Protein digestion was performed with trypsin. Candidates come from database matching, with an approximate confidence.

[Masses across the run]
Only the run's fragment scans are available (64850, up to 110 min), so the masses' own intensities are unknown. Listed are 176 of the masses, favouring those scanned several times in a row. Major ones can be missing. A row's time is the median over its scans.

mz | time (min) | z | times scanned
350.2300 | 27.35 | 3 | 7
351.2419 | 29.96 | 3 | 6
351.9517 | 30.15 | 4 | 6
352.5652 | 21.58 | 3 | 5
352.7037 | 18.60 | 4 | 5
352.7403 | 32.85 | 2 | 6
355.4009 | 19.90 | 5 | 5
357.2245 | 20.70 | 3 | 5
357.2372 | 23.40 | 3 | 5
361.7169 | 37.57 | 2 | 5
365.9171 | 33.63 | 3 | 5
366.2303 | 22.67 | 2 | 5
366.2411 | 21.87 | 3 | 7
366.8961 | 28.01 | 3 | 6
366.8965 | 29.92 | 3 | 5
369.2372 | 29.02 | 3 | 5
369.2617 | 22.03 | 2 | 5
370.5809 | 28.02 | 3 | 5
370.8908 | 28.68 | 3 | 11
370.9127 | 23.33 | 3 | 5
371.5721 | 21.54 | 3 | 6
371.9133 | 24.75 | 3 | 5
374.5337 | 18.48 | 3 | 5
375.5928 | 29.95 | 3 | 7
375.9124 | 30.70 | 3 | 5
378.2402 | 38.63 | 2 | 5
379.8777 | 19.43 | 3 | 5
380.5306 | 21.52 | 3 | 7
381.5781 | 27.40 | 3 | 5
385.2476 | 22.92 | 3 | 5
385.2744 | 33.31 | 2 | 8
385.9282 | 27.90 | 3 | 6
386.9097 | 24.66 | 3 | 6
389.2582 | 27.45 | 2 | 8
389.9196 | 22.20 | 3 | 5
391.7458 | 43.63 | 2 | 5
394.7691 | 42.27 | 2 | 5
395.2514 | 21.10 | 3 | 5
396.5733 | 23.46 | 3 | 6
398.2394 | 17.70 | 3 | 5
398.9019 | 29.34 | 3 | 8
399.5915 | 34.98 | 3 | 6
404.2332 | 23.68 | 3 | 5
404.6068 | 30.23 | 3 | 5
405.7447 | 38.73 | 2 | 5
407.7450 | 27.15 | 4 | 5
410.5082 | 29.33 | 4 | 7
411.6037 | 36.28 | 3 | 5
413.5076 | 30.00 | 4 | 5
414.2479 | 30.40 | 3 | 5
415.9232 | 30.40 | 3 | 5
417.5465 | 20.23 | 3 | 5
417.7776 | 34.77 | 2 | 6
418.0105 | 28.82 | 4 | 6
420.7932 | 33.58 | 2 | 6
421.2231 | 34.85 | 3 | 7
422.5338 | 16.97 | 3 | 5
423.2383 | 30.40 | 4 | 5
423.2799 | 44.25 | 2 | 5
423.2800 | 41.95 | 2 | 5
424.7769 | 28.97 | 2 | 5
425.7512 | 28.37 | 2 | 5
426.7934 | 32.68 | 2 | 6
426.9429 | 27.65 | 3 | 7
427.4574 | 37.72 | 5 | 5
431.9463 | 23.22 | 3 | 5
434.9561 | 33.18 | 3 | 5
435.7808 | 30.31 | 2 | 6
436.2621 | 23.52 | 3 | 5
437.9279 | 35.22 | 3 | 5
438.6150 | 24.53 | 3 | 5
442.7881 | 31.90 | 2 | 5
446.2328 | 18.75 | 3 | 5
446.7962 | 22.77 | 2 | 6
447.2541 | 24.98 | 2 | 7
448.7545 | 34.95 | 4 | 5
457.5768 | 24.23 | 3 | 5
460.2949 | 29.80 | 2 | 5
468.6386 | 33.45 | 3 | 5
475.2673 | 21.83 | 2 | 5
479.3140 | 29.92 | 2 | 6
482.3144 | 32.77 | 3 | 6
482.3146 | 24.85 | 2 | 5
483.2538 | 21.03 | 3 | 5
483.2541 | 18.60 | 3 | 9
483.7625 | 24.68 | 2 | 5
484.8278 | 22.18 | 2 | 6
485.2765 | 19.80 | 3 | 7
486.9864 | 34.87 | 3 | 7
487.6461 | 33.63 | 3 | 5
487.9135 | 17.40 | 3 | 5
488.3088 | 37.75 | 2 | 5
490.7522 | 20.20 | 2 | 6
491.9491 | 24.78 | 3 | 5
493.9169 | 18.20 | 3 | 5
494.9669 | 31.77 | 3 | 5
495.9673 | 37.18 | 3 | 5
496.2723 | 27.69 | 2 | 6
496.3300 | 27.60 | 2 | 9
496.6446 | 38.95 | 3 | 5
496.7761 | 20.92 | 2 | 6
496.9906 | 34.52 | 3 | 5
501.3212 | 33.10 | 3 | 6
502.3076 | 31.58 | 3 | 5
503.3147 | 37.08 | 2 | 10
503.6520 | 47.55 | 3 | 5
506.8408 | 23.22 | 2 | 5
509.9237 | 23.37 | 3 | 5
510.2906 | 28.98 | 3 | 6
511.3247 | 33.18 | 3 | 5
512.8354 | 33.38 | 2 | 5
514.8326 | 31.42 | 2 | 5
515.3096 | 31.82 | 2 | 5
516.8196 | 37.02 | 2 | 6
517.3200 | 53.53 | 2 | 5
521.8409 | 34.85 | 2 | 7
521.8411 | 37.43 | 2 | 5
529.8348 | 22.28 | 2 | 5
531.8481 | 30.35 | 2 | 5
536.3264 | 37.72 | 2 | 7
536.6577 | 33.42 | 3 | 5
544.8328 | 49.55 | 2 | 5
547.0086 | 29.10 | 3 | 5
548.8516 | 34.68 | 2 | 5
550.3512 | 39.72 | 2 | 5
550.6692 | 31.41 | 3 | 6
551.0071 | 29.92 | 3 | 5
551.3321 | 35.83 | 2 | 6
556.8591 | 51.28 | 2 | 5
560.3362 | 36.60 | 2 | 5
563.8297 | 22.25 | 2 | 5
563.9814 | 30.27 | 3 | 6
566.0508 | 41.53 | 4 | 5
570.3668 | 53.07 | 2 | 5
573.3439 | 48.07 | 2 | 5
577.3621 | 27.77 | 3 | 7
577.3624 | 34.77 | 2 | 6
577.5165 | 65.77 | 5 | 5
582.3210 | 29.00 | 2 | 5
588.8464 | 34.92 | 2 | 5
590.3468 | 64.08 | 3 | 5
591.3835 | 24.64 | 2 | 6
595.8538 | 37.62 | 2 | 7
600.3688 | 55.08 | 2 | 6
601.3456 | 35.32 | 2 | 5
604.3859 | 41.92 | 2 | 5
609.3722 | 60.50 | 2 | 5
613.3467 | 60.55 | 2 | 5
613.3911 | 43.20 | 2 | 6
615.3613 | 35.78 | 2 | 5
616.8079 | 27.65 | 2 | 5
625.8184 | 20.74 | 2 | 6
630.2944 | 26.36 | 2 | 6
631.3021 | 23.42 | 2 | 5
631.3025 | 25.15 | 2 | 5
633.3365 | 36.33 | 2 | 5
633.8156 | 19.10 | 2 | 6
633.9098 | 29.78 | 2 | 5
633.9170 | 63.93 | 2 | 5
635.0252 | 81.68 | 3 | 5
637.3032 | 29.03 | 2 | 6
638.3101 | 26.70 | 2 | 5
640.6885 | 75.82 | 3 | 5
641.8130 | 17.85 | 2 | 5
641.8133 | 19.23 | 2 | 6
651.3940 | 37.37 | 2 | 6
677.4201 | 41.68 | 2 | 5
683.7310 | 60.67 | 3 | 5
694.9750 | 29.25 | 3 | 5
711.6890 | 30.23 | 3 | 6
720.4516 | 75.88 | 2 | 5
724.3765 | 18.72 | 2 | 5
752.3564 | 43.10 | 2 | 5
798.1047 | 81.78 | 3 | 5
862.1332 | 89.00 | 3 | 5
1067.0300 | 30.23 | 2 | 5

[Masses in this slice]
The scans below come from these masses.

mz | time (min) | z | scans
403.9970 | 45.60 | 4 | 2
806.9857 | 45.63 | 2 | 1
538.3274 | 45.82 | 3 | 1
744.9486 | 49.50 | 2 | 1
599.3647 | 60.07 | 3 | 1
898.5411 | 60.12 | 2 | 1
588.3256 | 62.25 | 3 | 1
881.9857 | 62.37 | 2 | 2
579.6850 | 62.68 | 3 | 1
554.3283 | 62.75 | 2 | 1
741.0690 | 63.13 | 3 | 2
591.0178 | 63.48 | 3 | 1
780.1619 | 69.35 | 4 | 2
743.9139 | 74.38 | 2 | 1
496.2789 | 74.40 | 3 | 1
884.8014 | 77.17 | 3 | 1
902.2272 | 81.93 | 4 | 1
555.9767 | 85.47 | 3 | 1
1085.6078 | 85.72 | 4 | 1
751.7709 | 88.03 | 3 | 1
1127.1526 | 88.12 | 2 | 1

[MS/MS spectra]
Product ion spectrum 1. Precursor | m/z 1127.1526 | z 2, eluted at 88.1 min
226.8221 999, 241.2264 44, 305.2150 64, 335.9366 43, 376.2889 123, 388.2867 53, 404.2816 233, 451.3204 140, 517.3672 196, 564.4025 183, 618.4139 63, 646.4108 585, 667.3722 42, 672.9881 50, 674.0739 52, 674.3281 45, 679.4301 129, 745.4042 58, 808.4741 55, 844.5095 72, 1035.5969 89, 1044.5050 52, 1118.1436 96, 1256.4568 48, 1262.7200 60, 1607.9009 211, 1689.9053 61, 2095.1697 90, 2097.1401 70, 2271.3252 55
Peak annotations: cleaved tag at 305.22 | a(1) at 376.29 | b(1) at 404.28 | y(1) at 451.32 | b(2) at 517.37 | y(2) at 564.40 | a(3) at 618.41 | b(3) at 646.41 | y(3) at 679.43 | y(4) at 808.47 | b(5) at 844.51 | y(6) at 1035.60 | parent-H2O 2+ at 1118.14 | y(9) at 1262.72 | y(12) at 1607.90 | b(13) at 1689.91
Matches:
1. [+304.2071]-VLEPTFGGINLEDIK[+304.2071], probability 0.99

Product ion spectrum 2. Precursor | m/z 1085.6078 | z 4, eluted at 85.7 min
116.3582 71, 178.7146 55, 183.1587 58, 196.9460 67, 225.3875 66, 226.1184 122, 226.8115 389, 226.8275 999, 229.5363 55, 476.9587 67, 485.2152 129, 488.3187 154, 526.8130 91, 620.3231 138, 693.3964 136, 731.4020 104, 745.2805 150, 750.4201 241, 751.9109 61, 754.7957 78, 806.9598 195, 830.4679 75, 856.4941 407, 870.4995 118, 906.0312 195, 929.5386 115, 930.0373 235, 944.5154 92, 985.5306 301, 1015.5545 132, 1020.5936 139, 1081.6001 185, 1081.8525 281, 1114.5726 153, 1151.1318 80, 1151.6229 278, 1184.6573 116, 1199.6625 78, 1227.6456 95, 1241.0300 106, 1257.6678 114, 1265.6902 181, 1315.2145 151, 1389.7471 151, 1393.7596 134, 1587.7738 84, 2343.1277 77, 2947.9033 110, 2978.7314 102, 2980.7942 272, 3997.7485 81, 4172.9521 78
Peak annotations: y(4) at 488.32 | b(4) 2+ at 526.81 | b(3) at 620.32 | b(7) 2+ at 693.40 | y(6) at 731.40 | b(8) 2+ at 750.42 | b(9) 2+ at 806.96 | y(7) at 830.47 | b(10) 2+ at 856.49 | b(11) 2+ at 906.03 | y(14) 2+ at 929.54 | y(14) 2+ iso1 at 930.04 | y(8) at 944.52 | y(24) 3+ at 985.53 | y(9) at 1015.55 | y(18) 2+ at 1151.13 | b(16) 2+ at 1184.66 | y(11) at 1257.67
Matches:
1. [+304.2071]-EADK[+304.2071]LGYNLVVLDSQNNPAK[+304.2071]ELANVQDLTVR, probability 0.99

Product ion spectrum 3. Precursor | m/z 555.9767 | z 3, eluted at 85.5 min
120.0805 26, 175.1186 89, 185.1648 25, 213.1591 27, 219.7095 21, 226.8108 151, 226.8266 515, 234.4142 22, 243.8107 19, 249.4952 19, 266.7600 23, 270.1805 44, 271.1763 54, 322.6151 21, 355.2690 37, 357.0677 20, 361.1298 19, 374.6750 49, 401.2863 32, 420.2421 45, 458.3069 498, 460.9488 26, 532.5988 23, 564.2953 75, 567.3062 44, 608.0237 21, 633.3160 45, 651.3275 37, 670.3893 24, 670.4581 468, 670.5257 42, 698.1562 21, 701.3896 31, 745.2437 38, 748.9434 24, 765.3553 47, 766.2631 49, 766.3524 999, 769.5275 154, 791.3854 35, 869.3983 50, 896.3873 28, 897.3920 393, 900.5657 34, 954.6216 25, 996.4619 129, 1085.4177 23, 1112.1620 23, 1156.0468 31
Peak annotations: y(1) at 175.12 | VL-CO internal at 185.16 | VL internal at 213.16 | LVG internal at 270.18 | y(2)-NH3 at 271.18 | y(3) at 401.29 | b(1) at 420.24 | y(4) at 458.31 | b(3) at 564.30 | b(4)-H2O at 633.32 | b(4) at 651.33 | y(6) at 670.46 | b(5) at 766.35 | y(7) at 769.53 | a(6) at 869.40 | b(6) at 897.39 | y(8) at 900.57 | b(7) at 996.46
Matches:
1. [+304.2071]-DSGSDMVLVGLLR, probability 0.99

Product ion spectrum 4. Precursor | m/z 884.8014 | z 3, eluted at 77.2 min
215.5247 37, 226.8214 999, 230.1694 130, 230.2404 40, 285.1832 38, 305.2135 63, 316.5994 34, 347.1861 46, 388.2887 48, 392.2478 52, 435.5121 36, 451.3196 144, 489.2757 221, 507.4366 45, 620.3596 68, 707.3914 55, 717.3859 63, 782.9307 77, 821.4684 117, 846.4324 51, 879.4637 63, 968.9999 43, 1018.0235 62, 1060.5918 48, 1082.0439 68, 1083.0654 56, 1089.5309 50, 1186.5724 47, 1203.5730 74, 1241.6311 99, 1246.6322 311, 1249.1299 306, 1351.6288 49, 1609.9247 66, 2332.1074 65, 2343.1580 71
Peak annotations: cleaved tag at 305.21 | b(1) at 392.25 | y(4) at 489.28 | b(3) at 620.36 | b(4) at 707.39 | y(6) at 717.39 | y(7) at 846.43 | y(9) at 1089.53 | y(10)-NH3 at 1186.57 | y(10) at 1203.57
Matches:
1. [+304.2071]-SVESYK[+304.2071]FNGWELDINSR, probability 0.99

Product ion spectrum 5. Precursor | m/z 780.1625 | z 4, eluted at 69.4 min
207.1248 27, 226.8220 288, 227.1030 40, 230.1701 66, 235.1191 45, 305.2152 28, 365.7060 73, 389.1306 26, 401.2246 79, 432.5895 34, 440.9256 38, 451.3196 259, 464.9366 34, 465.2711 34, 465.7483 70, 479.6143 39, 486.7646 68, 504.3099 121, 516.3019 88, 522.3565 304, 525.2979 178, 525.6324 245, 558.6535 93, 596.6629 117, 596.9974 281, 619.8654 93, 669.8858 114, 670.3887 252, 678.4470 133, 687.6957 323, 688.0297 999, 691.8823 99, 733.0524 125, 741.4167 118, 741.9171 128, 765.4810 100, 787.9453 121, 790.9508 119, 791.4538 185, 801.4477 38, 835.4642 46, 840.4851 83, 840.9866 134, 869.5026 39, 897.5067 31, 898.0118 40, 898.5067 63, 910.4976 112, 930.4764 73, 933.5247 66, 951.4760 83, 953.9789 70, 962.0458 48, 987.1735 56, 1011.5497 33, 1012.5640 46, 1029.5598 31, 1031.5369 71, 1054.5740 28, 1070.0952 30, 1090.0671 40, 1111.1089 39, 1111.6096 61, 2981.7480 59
Peak annotations: cleaved tag at 305.22 | b(2) at 504.31 | b(5) at 801.45 | y(8) at 910.50 | b(6) at 930.48 | y(17)-NH3 2+ at 951.48 | y(9) at 1011.55 | b(7) at 1029.56 | b(8)-NH3 at 1111.61
Matches:
1. [+304.2071]-AQPEAEVVAQPEPVVEETPEPVAIER, probability 0.60
2. another sequence or form, probability 0.40

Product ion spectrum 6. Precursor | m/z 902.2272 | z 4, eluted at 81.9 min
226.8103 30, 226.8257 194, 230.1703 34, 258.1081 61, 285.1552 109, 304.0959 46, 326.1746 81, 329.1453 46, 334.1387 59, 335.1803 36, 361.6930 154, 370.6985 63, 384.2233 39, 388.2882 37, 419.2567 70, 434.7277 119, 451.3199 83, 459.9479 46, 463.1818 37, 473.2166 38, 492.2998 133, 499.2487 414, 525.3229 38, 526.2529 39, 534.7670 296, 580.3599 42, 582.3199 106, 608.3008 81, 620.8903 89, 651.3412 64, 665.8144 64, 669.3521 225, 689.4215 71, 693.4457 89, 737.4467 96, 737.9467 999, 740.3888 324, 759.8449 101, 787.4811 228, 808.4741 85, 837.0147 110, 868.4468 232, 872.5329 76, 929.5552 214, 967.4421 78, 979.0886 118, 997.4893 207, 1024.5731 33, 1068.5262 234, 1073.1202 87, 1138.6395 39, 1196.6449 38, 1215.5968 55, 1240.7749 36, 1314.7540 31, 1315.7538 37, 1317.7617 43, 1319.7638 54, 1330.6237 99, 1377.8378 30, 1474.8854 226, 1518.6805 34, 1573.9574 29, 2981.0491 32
Peak annotations: QE internal at 258.11 | VNA internal at 285.16 | DMG internal at 304.10 | AQE internal at 329.15 | AFD internal at 334.14 | VNAV internal at 384.22 | b(1) at 419.26 | y(1) at 451.32 | y(6) 3+ at 459.95 | EAFD internal at 463.18 | y(7) 3+ at 492.30 | y(8) 3+ at 525.32 | y(2) at 580.36 | b(2) at 582.32 | y(5) 2+ at 620.89 | b(3)-H2O at 651.34 | b(3) at 669.35 | y(6) 2+ at 689.42 | y(3) at 693.45 | y(7) 2+ at 737.95 | b(4) at 740.39 | y(8) 2+ at 787.48 | y(4) at 808.47 | y(9) 2+ at 837.01 | b(5) at 868.45 | y(10) 2+ at 872.53 | y(11) 2+ at 929.56 | y(12) 2+ at 979.09 | b(6) at 997.49 | PHK[+304.2071]DLE internal at 1024.57 | b(7) at 1068.53 | y(14) 2+ at 1073.12 | y(15) 2+ at 1138.64 | b(8) at 1215.60 | y(5) at 1240.77 | b(9) at 1330.62 | y(6) at 1377.84 | y(7) at 1474.89 | b(11) at 1518.68 | y(8) at 1573.96
Matches:
1. [+304.2071]-NYSAQEAFDMGMVNAVVPHK[+304.2071]DLEK[+304.2071], probability 0.99

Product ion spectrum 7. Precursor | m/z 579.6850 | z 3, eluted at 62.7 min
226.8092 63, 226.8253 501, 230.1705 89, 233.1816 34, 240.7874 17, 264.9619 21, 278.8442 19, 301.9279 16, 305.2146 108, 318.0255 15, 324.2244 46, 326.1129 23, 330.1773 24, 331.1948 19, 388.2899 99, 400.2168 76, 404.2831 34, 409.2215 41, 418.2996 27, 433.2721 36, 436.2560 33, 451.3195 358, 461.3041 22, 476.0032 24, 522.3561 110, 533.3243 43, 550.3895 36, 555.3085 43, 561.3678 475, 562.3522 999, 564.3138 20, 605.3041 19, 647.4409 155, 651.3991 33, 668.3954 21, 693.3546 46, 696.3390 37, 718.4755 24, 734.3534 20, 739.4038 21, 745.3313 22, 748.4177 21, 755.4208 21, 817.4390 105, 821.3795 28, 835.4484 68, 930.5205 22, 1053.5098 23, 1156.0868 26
Peak annotations: cleaved tag at 305.21 | y(3) 2+ at 324.22 | b(1) at 418.30 | y(1) at 451.32 | b(2) at 533.32 | y(2) at 550.39 | y(3) at 647.44 | y(4) at 718.48 | b(4) at 748.42 | b(5)-H2O at 817.44 | b(5) at 835.45 | b(6)-H2O at 930.52
Matches:
1. [+304.2071]-LDQSSLAAPVK[+304.2071], probability 0.99

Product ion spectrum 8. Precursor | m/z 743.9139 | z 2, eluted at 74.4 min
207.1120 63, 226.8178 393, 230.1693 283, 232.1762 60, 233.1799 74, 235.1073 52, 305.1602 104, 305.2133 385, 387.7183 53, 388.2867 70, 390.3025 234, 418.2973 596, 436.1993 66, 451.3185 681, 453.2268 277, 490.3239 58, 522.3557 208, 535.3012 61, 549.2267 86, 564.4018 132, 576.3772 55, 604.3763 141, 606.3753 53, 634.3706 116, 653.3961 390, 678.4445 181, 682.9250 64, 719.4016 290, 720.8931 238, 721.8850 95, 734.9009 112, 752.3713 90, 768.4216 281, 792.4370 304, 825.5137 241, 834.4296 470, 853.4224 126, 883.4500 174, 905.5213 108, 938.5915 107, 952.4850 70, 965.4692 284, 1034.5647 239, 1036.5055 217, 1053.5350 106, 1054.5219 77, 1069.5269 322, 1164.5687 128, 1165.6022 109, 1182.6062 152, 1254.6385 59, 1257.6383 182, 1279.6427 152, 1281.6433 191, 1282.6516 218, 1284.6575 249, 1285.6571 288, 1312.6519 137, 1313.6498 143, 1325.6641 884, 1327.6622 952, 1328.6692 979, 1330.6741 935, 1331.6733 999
Peak annotations: cleaved tag at 305.21 | a(1) at 390.30 | b(1) at 418.30 | y(1) at 451.32 | y(2) at 522.36 | a(2) at 576.38 | b(2) at 604.38 | y(3) at 653.40 | b(3) at 719.40 | parent-H2O 2+ at 734.90 | y(4) at 768.42 | b(4) at 834.43 | y(5) at 883.45 | b(5) at 965.47 | b(6) at 1036.51 | y(6) at 1069.53
Matches:
1. [+304.2071]-LWDDMAK[+304.2071], probability 0.99

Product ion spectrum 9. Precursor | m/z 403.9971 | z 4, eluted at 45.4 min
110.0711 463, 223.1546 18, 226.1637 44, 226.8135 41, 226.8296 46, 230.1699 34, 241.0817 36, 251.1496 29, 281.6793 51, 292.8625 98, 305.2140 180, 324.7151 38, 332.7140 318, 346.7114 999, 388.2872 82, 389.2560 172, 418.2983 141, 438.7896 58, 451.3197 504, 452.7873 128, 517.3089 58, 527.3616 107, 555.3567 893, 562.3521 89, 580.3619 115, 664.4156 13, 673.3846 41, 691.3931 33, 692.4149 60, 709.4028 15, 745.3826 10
Peak annotations: H immonium at 110.07 | HL-CO internal at 223.15 | y(1) 2+ at 226.16 | HL internal at 251.15 | y(2)-H2O 2+ at 281.68 | cleaved tag at 305.21 | b(3) 2+ at 346.71 | b(1) at 418.30 | y(1) at 451.32 | b(5) 2+ at 452.79 | b(6) 2+ at 517.31 | a(2) at 527.36 | b(2) at 555.36 | y(2)-H2O at 562.35 | y(2) at 580.36 | a(3) at 664.42 | y(3)-H2O at 691.39 | b(3) at 692.41 | y(3) at 709.40
Matches:
1. [+304.2071]-LHHLVEEK[+304.2071], probability 0.99

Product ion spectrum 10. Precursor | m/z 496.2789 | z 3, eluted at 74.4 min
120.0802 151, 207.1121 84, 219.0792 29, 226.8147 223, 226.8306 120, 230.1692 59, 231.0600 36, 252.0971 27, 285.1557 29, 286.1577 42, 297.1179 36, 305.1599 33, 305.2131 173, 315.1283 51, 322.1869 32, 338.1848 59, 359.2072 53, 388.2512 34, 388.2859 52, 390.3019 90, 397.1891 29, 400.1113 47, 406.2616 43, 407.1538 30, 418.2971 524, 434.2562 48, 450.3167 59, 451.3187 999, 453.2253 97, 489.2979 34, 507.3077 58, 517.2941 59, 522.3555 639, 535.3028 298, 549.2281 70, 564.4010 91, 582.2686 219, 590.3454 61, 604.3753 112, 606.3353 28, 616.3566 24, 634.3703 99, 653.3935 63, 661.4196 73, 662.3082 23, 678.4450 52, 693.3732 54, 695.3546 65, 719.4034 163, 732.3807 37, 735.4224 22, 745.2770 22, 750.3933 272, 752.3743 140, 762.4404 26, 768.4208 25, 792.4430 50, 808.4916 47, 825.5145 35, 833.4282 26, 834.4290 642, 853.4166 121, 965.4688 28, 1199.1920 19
The same neutral mass as scan 8, in a different charge state and at about the same time. The peaks in common include scan 8's b(2), b(3), b(4), b(5), y(1), y(2), y(3) and y(4).
Peak annotations: DD internal at 231.06 | cleaved tag at 305.21 | a(1) at 390.30 | b(1) at 418.30 | y(1) at 451.32 | y(2) at 522.36 | b(2) at 604.38 | y(3) at 653.39 | b(3) at 719.40 | y(4) at 768.42 | b(4) at 834.43 | b(5) at 965.47
Matches:
1. [+304.2071]-LWDDMAK[+304.2071], probability 0.99

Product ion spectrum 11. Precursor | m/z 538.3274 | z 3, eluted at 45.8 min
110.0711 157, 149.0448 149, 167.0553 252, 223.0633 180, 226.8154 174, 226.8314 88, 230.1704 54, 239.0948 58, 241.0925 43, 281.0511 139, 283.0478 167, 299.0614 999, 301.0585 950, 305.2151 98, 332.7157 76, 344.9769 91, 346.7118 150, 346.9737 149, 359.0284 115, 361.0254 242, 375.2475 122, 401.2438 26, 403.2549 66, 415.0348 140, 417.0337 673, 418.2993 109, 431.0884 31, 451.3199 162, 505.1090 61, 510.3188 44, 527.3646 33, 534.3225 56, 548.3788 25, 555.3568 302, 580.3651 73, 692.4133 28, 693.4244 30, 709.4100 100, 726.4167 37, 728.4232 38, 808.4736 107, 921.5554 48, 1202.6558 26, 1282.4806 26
Same neutral mass as scan 9, at another charge and at about the same time. Recurring here: that scan's b(1), b(2), b(3), b(3) 2+, y(1), y(2) and y(3).
Peak annotations: H immonium at 110.07 | cleaved tag at 305.22 | b(3) 2+ at 346.71 | b(4) 2+ at 403.25 | b(1) at 418.30 | y(1) at 451.32 | a(2) at 527.36 | b(2) at 555.36 | y(2) at 580.37 | b(3) at 692.41 | y(3) at 709.41 | y(4) at 808.47 | y(5) at 921.56
Matches:
1. [+304.2071]-LHHLVEEK[+304.2071], probability 0.99

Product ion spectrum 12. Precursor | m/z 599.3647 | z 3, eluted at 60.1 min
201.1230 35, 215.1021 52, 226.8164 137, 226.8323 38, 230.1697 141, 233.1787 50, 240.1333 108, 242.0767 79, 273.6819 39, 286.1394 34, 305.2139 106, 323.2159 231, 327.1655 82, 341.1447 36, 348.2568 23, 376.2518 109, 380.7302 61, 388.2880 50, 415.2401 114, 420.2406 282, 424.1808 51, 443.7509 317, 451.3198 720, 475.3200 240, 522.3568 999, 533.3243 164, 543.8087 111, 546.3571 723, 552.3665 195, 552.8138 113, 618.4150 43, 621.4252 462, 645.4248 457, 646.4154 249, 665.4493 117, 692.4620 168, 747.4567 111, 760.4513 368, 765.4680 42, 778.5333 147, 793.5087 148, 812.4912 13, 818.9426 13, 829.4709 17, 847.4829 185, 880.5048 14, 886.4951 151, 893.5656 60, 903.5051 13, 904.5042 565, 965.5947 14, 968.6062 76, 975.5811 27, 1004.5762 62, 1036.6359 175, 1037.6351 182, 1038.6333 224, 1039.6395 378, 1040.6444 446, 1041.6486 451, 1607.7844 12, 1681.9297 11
Peak annotations: VT internal at 201.12 | VD internal at 215.10 | AVD internal at 286.14 | cleaved tag at 305.21 | a(1) at 348.26 | b(1) at 376.25 | y(1) at 451.32 | b(2) at 475.32 | y(2) at 522.36 | b(3) at 546.36 | y(3) at 621.43 | b(4) at 645.42 | y(4) at 692.46 | b(5) at 760.45 | y(5) at 793.51 | b(6)-H2O at 829.47 | b(6) at 847.48 | b(7)-H2O at 886.50 | b(7) at 904.50 | y(8) at 1036.64 | y(8) iso1 at 1037.64 | y(8) iso2 at 1038.63
Matches:
1. [+304.2071]-AVAVDSGVTAVAK[+304.2071], probability 0.99

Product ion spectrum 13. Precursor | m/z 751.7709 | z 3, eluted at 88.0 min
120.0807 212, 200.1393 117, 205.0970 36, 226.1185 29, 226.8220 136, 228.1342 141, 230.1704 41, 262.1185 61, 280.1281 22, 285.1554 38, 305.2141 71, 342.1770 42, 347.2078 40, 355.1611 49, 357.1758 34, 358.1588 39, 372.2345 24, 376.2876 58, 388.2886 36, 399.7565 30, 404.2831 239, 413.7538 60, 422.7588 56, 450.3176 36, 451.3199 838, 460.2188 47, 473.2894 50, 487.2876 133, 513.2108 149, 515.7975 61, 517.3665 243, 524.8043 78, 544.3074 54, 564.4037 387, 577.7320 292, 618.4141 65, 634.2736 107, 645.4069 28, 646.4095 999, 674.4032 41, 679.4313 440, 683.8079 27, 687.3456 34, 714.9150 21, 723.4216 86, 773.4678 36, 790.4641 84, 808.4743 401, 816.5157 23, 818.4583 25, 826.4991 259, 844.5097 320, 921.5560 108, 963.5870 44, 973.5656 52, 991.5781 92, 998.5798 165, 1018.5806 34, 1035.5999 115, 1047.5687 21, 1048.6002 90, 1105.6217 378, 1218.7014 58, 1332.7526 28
Same neutral mass as scan 1, at another charge and at about the same time. Shared peaks include scan 1's b(2), b(3), b(5), y(1), y(2), y(3), y(4) and y(6).
Peak annotations: F immonium at 120.08 | IN-CO internal at 200.14 | FG internal at 205.10 | IN internal at 228.13 | FGG internal at 262.12 | GIN internal at 285.16 | cleaved tag at 305.21 | GGIN internal at 342.18 | NLE internal at 357.18 | LED internal at 358.16 | a(1) at 376.29 | b(1) at 404.28 | y(1) at 451.32 | PTFGG internal at 460.22 | b(2) at 517.37 | y(2) at 564.40 | a(3) at 618.41 | b(3) at 646.41 | y(3) at 679.43 | y(4)-H2O at 790.46 | y(4) at 808.47 | a(5) at 816.52 | b(5)-H2O at 826.50 | b(5) at 844.51 | y(5) at 921.56 | a(6) at 963.59 | b(6)-H2O at 973.57 | b(6) at 991.58 | y(6)-NH3 at 1018.58 | y(6) at 1035.60 | b(7) at 1048.60 | b(8) at 1105.62 | b(9) at 1218.70 | b(10) at 1332.75
Matches:
1. [+304.2071]-VLEPTFGGINLEDIK[+304.2071], probability 0.99

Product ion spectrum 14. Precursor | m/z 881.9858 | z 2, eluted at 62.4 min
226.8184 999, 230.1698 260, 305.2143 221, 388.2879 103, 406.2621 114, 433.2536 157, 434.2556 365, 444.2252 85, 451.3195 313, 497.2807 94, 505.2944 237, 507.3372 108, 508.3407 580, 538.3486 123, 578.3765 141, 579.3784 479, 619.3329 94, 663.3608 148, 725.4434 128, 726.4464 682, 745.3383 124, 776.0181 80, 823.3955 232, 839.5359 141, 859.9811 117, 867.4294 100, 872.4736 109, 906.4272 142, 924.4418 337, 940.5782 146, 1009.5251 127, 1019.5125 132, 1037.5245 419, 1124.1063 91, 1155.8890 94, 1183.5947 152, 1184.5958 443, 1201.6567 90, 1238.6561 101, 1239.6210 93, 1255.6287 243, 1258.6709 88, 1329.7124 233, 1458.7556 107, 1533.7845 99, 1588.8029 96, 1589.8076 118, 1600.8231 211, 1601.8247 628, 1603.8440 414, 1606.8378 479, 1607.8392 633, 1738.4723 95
Peak annotations: cleaved tag at 305.21 | a(1) at 406.26 | b(1) at 434.26 | y(1) at 451.32 | b(2) at 505.29 | y(2) at 508.34 | y(3) at 579.38 | b(4) at 663.36 | y(4) at 726.45 | b(5) at 823.40 | y(5) at 839.54 | b(6)-H2O at 906.43 | b(6) at 924.44 | y(6) at 940.58 | a(7) at 1009.53 | b(7)-H2O at 1019.51 | b(7) at 1037.52 | b(8) at 1184.60 | y(8) at 1201.66 | b(9) at 1255.63 | y(9) at 1258.67 | y(10) at 1329.71
Matches:
1. [+304.2071]-EAGTC[+57.0215]TIFAGK[+304.2071], probability 0.99

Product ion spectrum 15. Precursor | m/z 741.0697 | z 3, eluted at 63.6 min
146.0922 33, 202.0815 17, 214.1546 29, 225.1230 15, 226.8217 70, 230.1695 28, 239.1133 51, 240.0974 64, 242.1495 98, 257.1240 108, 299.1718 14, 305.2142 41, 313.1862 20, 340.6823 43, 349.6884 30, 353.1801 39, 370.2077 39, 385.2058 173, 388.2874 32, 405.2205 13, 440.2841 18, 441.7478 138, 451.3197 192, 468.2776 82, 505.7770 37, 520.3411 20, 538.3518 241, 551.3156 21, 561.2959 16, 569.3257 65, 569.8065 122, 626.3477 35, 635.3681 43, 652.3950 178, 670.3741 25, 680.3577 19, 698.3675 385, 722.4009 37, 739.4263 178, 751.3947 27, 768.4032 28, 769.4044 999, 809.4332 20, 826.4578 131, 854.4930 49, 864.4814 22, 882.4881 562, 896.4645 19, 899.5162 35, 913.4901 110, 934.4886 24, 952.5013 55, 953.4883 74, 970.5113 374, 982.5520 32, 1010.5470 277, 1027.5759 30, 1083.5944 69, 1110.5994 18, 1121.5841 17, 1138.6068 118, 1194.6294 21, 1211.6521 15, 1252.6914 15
Peak annotations: SN internal at 202.08 | LQ-CO internal at 214.15 | LQ internal at 242.15 | QQ internal at 257.12 | QIG internal at 299.17 | cleaved tag at 305.21 | ALQ internal at 313.19 | LQQ internal at 370.21 | y(5)-NH3 2+ at 405.22 | a(1) at 440.28 | y(1) at 451.32 | b(1) at 468.28 | y(2)-H2O at 520.34 | y(2) at 538.35 | b(2)-H2O at 551.32 | b(2) at 569.33 | y(3)-NH3 at 635.37 | y(3) at 652.40 | a(3) at 670.37 | b(3)-H2O at 680.36 | b(3) at 698.37 | y(4)-NH3 at 722.40 | y(4) at 739.43 | b(4)-H2O at 751.39 | b(4) at 769.40 | y(5)-NH3 at 809.43 | y(5) at 826.46 | a(5) at 854.49 | b(5)-H2O at 864.48 | b(5) at 882.49 | y(6)-NH3 at 896.46 | y(6) at 913.49 | y(7)-H2O at 952.50 | y(7)-NH3 at 953.49 | y(7) at 970.51 | a(6) at 982.55 | b(6) at 1010.55 | y(8) at 1083.59 | b(7)-NH3 at 1121.58 | b(7) at 1138.61 | y(9)-NH3 at 1194.63 | y(9) at 1211.65
Matches:
1. [+304.2071]-YTEALQQIGSSSNSK[+304.2071], probability 0.99

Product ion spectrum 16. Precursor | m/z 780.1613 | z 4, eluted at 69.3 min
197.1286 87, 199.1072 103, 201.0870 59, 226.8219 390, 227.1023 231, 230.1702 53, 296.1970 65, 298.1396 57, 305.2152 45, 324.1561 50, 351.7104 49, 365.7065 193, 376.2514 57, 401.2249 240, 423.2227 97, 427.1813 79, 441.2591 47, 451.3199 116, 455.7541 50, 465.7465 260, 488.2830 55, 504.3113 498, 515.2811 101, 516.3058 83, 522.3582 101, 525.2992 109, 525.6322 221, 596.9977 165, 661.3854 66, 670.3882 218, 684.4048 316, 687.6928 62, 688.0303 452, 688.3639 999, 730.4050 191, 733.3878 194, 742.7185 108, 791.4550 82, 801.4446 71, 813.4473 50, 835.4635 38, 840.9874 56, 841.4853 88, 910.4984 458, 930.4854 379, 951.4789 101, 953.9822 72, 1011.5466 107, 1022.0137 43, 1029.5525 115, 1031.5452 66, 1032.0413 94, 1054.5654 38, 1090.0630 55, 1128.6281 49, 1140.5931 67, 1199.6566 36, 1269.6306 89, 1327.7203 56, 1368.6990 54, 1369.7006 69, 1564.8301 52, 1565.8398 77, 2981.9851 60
Peak annotations: PVV internal at 296.20 | PEA internal at 298.14 | cleaved tag at 305.22 | PEP internal at 324.16 | b(1) at 376.25 | PEPV internal at 423.22 | PEAE internal at 427.18 | y(8) 2+ at 455.75 | y(4) at 488.28 | b(2) at 504.31 | y(6) at 684.40 | b(4) at 730.41 | b(5) at 801.44 | y(7) at 813.45 | y(8) at 910.50 | b(6) at 930.49 | y(17)-NH3 2+ at 951.48 | y(9) at 1011.55 | b(7) at 1029.55 | b(8) at 1128.63 | y(10) at 1140.59 | b(9) at 1199.66 | y(11) at 1269.63 | b(10) at 1327.72 | y(12) at 1368.70 | y(12) iso1 at 1369.70 | y(14) at 1564.83 | y(14) iso1 at 1565.84
Matches:
1. [+304.2071]-AQPEAEVVAQPEPVVEETPEPVAIER, probability 0.99

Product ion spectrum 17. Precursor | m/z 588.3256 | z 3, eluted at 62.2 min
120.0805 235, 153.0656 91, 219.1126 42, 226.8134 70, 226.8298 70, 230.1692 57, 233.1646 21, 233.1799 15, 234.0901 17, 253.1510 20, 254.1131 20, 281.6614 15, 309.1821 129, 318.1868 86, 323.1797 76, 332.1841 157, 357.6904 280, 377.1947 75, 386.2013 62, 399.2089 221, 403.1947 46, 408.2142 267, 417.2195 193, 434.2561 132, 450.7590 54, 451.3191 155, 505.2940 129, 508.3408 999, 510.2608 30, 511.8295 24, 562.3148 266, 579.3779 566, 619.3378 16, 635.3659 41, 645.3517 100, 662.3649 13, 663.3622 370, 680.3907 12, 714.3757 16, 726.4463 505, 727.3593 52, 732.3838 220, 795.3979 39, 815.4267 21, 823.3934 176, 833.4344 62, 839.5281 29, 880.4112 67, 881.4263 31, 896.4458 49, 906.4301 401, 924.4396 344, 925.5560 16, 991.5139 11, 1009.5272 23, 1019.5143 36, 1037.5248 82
Same neutral mass as scan 14, in a different charge state and at about the same time. Shared peaks include scan 14's b(5), b(6), b(7), y(1), y(2), y(3), y(4) and y(5).
Peak annotations: F immonium at 120.08 | FA internal at 219.11 | b(1) at 434.26 | y(1) at 451.32 | b(2) at 505.29 | y(2) at 508.34 | b(3) at 562.31 | y(3) at 579.38 | a(4) at 635.37 | b(4)-H2O at 645.35 | b(4) at 663.36 | y(4) at 726.45 | a(5) at 795.40 | b(5) at 823.39 | y(5) at 839.53 | a(6) at 896.45 | b(6)-H2O at 906.43 | b(6) at 924.44 | a(7) at 1009.53 | b(7)-H2O at 1019.51 | b(7) at 1037.52
Matches:
1. [+304.2071]-EAGTC[+57.0215]TIFAGK[+304.2071], probability 0.99

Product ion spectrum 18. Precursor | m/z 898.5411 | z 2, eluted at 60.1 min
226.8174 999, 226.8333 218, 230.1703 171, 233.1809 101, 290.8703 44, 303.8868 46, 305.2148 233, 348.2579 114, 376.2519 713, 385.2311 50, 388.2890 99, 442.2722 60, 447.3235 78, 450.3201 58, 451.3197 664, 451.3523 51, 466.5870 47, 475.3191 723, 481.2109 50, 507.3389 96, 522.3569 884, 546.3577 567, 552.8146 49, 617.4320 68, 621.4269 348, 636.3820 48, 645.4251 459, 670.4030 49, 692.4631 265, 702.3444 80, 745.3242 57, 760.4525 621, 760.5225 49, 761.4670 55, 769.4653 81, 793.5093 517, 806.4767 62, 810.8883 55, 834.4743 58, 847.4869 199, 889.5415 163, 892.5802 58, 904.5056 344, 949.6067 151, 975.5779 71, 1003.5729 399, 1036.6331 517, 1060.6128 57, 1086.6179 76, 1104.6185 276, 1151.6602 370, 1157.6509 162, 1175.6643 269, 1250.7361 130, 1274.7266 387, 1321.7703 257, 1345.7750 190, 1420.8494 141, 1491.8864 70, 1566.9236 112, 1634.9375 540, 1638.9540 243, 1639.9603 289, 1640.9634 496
The same neutral mass as scan 12, in a different charge state and at about the same time. The peaks in common include that scan's b(6), b(7), y(1), y(2), y(3), y(4), y(5) and y(8).
Peak annotations: cleaved tag at 305.21 | a(1) at 348.26 | b(1) at 376.25 | a(2) at 447.32 | y(1) at 451.32 | b(2) at 475.32 | y(2) at 522.36 | b(3) at 546.36 | a(4) at 617.43 | y(3) at 621.43 | b(4) at 645.43 | y(4) at 692.46 | b(5) at 760.45 | y(5) at 793.51 | b(6) at 847.49 | parent-H2O 2+ at 889.54 | y(6) at 892.58 | b(7) at 904.51 | y(7) at 949.61 | a(8) at 975.58 | b(8) at 1003.57 | y(8) at 1036.63 | b(9)-H2O at 1086.62 | b(9) at 1104.62 | y(9) at 1151.66 | b(10)-H2O at 1157.65 | b(10) at 1175.66 | y(10) at 1250.74 | b(11) at 1274.73 | y(11) at 1321.77 | b(12) at 1345.78
Matches:
1. [+304.2071]-AVAVDSGVTAVAK[+304.2071], probability 0.99

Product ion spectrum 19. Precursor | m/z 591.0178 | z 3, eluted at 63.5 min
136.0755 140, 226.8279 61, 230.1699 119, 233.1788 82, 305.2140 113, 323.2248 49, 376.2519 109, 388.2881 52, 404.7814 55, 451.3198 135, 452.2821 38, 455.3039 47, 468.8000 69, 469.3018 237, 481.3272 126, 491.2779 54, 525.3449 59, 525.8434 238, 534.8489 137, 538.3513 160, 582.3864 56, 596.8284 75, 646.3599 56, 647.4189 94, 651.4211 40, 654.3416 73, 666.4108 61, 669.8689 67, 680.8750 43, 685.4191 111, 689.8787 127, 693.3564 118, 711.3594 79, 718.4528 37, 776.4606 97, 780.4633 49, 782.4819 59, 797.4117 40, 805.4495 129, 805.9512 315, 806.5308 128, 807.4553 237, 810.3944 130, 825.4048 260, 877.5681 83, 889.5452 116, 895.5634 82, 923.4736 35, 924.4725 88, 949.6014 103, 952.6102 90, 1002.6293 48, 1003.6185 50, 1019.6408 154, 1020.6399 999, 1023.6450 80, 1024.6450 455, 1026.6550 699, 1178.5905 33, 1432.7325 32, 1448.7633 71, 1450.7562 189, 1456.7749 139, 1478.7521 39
Peak annotations: cleaved tag at 305.21 | y(1) at 451.32 | b(1) at 452.28 | y(6) 2+ at 481.33 | y(3)-NH3 at 647.42 | y(4)-NH3 at 718.45 | b(4) at 810.39 | b(5) at 923.47
Matches:
1. [+304.2071]-FQDDILAGRK[+304.2071], probability 0.90
Further peaks fit a co-eluting peptide: [+304.2071]-EGYGNVYFSK[+304.2071] (3+), giving b(2) at 491.28 | y(2) at 538.35 | b(3) at 654.34 | y(3) at 685.42 | b(4) at 711.36 | b(5) at 825.40 | b(6) at 924.47

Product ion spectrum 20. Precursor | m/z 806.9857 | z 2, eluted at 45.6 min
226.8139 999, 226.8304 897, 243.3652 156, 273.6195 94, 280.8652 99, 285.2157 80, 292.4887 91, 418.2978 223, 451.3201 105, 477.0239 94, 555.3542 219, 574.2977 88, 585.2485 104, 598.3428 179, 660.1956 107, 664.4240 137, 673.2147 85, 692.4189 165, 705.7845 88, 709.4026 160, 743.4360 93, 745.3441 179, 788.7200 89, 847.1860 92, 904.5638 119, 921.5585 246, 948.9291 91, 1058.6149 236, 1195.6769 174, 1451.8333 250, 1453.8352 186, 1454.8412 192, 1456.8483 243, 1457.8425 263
Same neutral mass as scan 9, at another charge and at about the same time. The peaks in common include that scan's b(1), b(2), b(3), y(1) and y(3).
Peak annotations: b(1) at 418.30 | y(1) at 451.32 | b(2) at 555.35 | y(7) 2+ at 598.34 | a(3) at 664.42 | b(3) at 692.42 | y(3) at 709.40 | b(5) at 904.56 | y(5) at 921.56 | y(6) at 1058.61 | y(7) at 1195.68
Matches:
1. [+304.2071]-LHHLVEEK[+304.2071], probability 0.99

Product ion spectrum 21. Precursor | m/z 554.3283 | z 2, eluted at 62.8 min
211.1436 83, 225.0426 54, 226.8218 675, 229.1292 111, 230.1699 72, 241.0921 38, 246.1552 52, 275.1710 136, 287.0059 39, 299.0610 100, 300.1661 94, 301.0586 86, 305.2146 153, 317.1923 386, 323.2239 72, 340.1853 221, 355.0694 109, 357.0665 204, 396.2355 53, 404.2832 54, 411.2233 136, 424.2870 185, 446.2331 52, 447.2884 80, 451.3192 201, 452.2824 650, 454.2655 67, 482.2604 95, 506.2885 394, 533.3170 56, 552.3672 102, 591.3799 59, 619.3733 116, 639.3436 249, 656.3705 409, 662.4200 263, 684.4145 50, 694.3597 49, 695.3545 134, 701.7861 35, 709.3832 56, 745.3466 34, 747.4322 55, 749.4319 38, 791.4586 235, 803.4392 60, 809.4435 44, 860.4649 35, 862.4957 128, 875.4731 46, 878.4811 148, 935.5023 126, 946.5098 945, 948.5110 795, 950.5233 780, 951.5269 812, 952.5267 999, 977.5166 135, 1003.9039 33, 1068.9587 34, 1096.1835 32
Peak annotations: y(2)-NH3 at 229.13 | y(2) at 246.16 | y(3)-NH3 at 300.17 | cleaved tag at 305.21 | y(3) at 317.19 | PLE internal at 340.19 | PLEA internal at 411.22 | a(1) at 424.29 | y(4) at 446.23 | b(1) at 452.28 | PLEAA internal at 482.26 | y(6)-NH3 at 639.34 | y(6) at 656.37 | b(3) at 662.42 | b(4) at 791.46 | b(5) at 862.50
Matches:
1. [+304.2071]-FPLEAAR, probability 0.95

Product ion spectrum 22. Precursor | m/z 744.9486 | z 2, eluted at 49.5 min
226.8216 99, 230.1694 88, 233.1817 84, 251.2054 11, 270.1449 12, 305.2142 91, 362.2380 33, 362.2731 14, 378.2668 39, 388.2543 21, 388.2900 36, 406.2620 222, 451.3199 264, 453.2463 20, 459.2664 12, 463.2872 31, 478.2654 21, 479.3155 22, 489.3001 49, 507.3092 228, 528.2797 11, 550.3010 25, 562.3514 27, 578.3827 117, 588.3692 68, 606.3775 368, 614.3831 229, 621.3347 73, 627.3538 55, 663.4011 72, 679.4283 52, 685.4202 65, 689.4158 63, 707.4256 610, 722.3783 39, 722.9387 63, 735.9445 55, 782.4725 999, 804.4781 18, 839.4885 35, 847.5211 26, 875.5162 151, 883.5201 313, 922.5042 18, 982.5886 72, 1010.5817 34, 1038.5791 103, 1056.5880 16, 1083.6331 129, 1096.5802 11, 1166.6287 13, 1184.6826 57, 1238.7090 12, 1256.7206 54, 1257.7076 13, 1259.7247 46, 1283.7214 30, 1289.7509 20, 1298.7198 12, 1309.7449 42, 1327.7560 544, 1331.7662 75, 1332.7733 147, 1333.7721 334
Peak annotations: TPA internal at 270.14 | cleaved tag at 305.21 | a(1) at 378.27 | b(1) at 406.26 | y(1) at 451.32 | a(2) at 479.32 | b(2)-H2O at 489.30 | b(2) at 507.31 | a(3) at 578.38 | b(3)-H2O at 588.37 | b(3) at 606.38 | y(2) at 614.38 | a(4) at 679.43 | y(3) at 685.42 | b(4)-H2O at 689.42 | b(4) at 707.43 | parent-H2O 2+ at 735.94 | y(4) at 782.47 | b(5) at 804.48 | a(6) at 847.52 | b(6) at 875.52 | y(5) at 883.52 | y(6) at 982.59 | a(7) at 1010.58 | b(7) at 1038.58 | y(7) at 1083.63
Matches:
1. [+304.2071]-TTVTPAYK[+304.2071], probability 0.99

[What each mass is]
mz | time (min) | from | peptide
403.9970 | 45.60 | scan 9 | [+304.2071]-LHHLVEEK[+304.2071]
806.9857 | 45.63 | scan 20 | [+304.2071]-LHHLVEEK[+304.2071]
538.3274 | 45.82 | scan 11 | [+304.2071]-LHHLVEEK[+304.2071]
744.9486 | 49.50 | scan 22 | [+304.2071]-TTVTPAYK[+304.2071]
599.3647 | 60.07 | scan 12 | [+304.2071]-AVAVDSGVTAVAK[+304.2071]
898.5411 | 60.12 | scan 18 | [+304.2071]-AVAVDSGVTAVAK[+304.2071]
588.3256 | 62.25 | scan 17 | [+304.2071]-EAGTC[+57.0215]TIFAGK[+304.2071]
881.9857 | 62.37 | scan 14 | [+304.2071]-EAGTC[+57.0215]TIFAGK[+304.2071]
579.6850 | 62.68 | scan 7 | [+304.2071]-LDQSSLAAPVK[+304.2071]
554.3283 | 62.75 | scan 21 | [+304.2071]-FPLEAAR
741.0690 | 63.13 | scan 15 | [+304.2071]-YTEALQQIGSSSNSK[+304.2071]
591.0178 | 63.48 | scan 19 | [+304.2071]-FQDDILAGRK[+304.2071]
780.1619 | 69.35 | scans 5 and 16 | [+304.2071]-AQPEAEVVAQPEPVVEETPEPVAIER
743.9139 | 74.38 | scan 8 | [+304.2071]-LWDDMAK[+304.2071]
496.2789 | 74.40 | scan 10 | [+304.2071]-LWDDMAK[+304.2071]
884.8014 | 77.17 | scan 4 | [+304.2071]-SVESYK[+304.2071]FNGWELDINSR
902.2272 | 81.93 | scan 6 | [+304.2071]-NYSAQEAFDMGMVNAVVPHK[+304.2071]DLEK[+304.2071]
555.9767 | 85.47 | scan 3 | [+304.2071]-DSGSDMVLVGLLR
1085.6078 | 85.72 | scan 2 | [+304.2071]-EADK[+304.2071]LGYNLVVLDSQNNPAK[+304.2071]ELANVQDLTVR
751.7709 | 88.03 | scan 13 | [+304.2071]-VLEPTFGGINLEDIK[+304.2071]
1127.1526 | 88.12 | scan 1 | [+304.2071]-VLEPTFGGINLEDIK[+304.2071]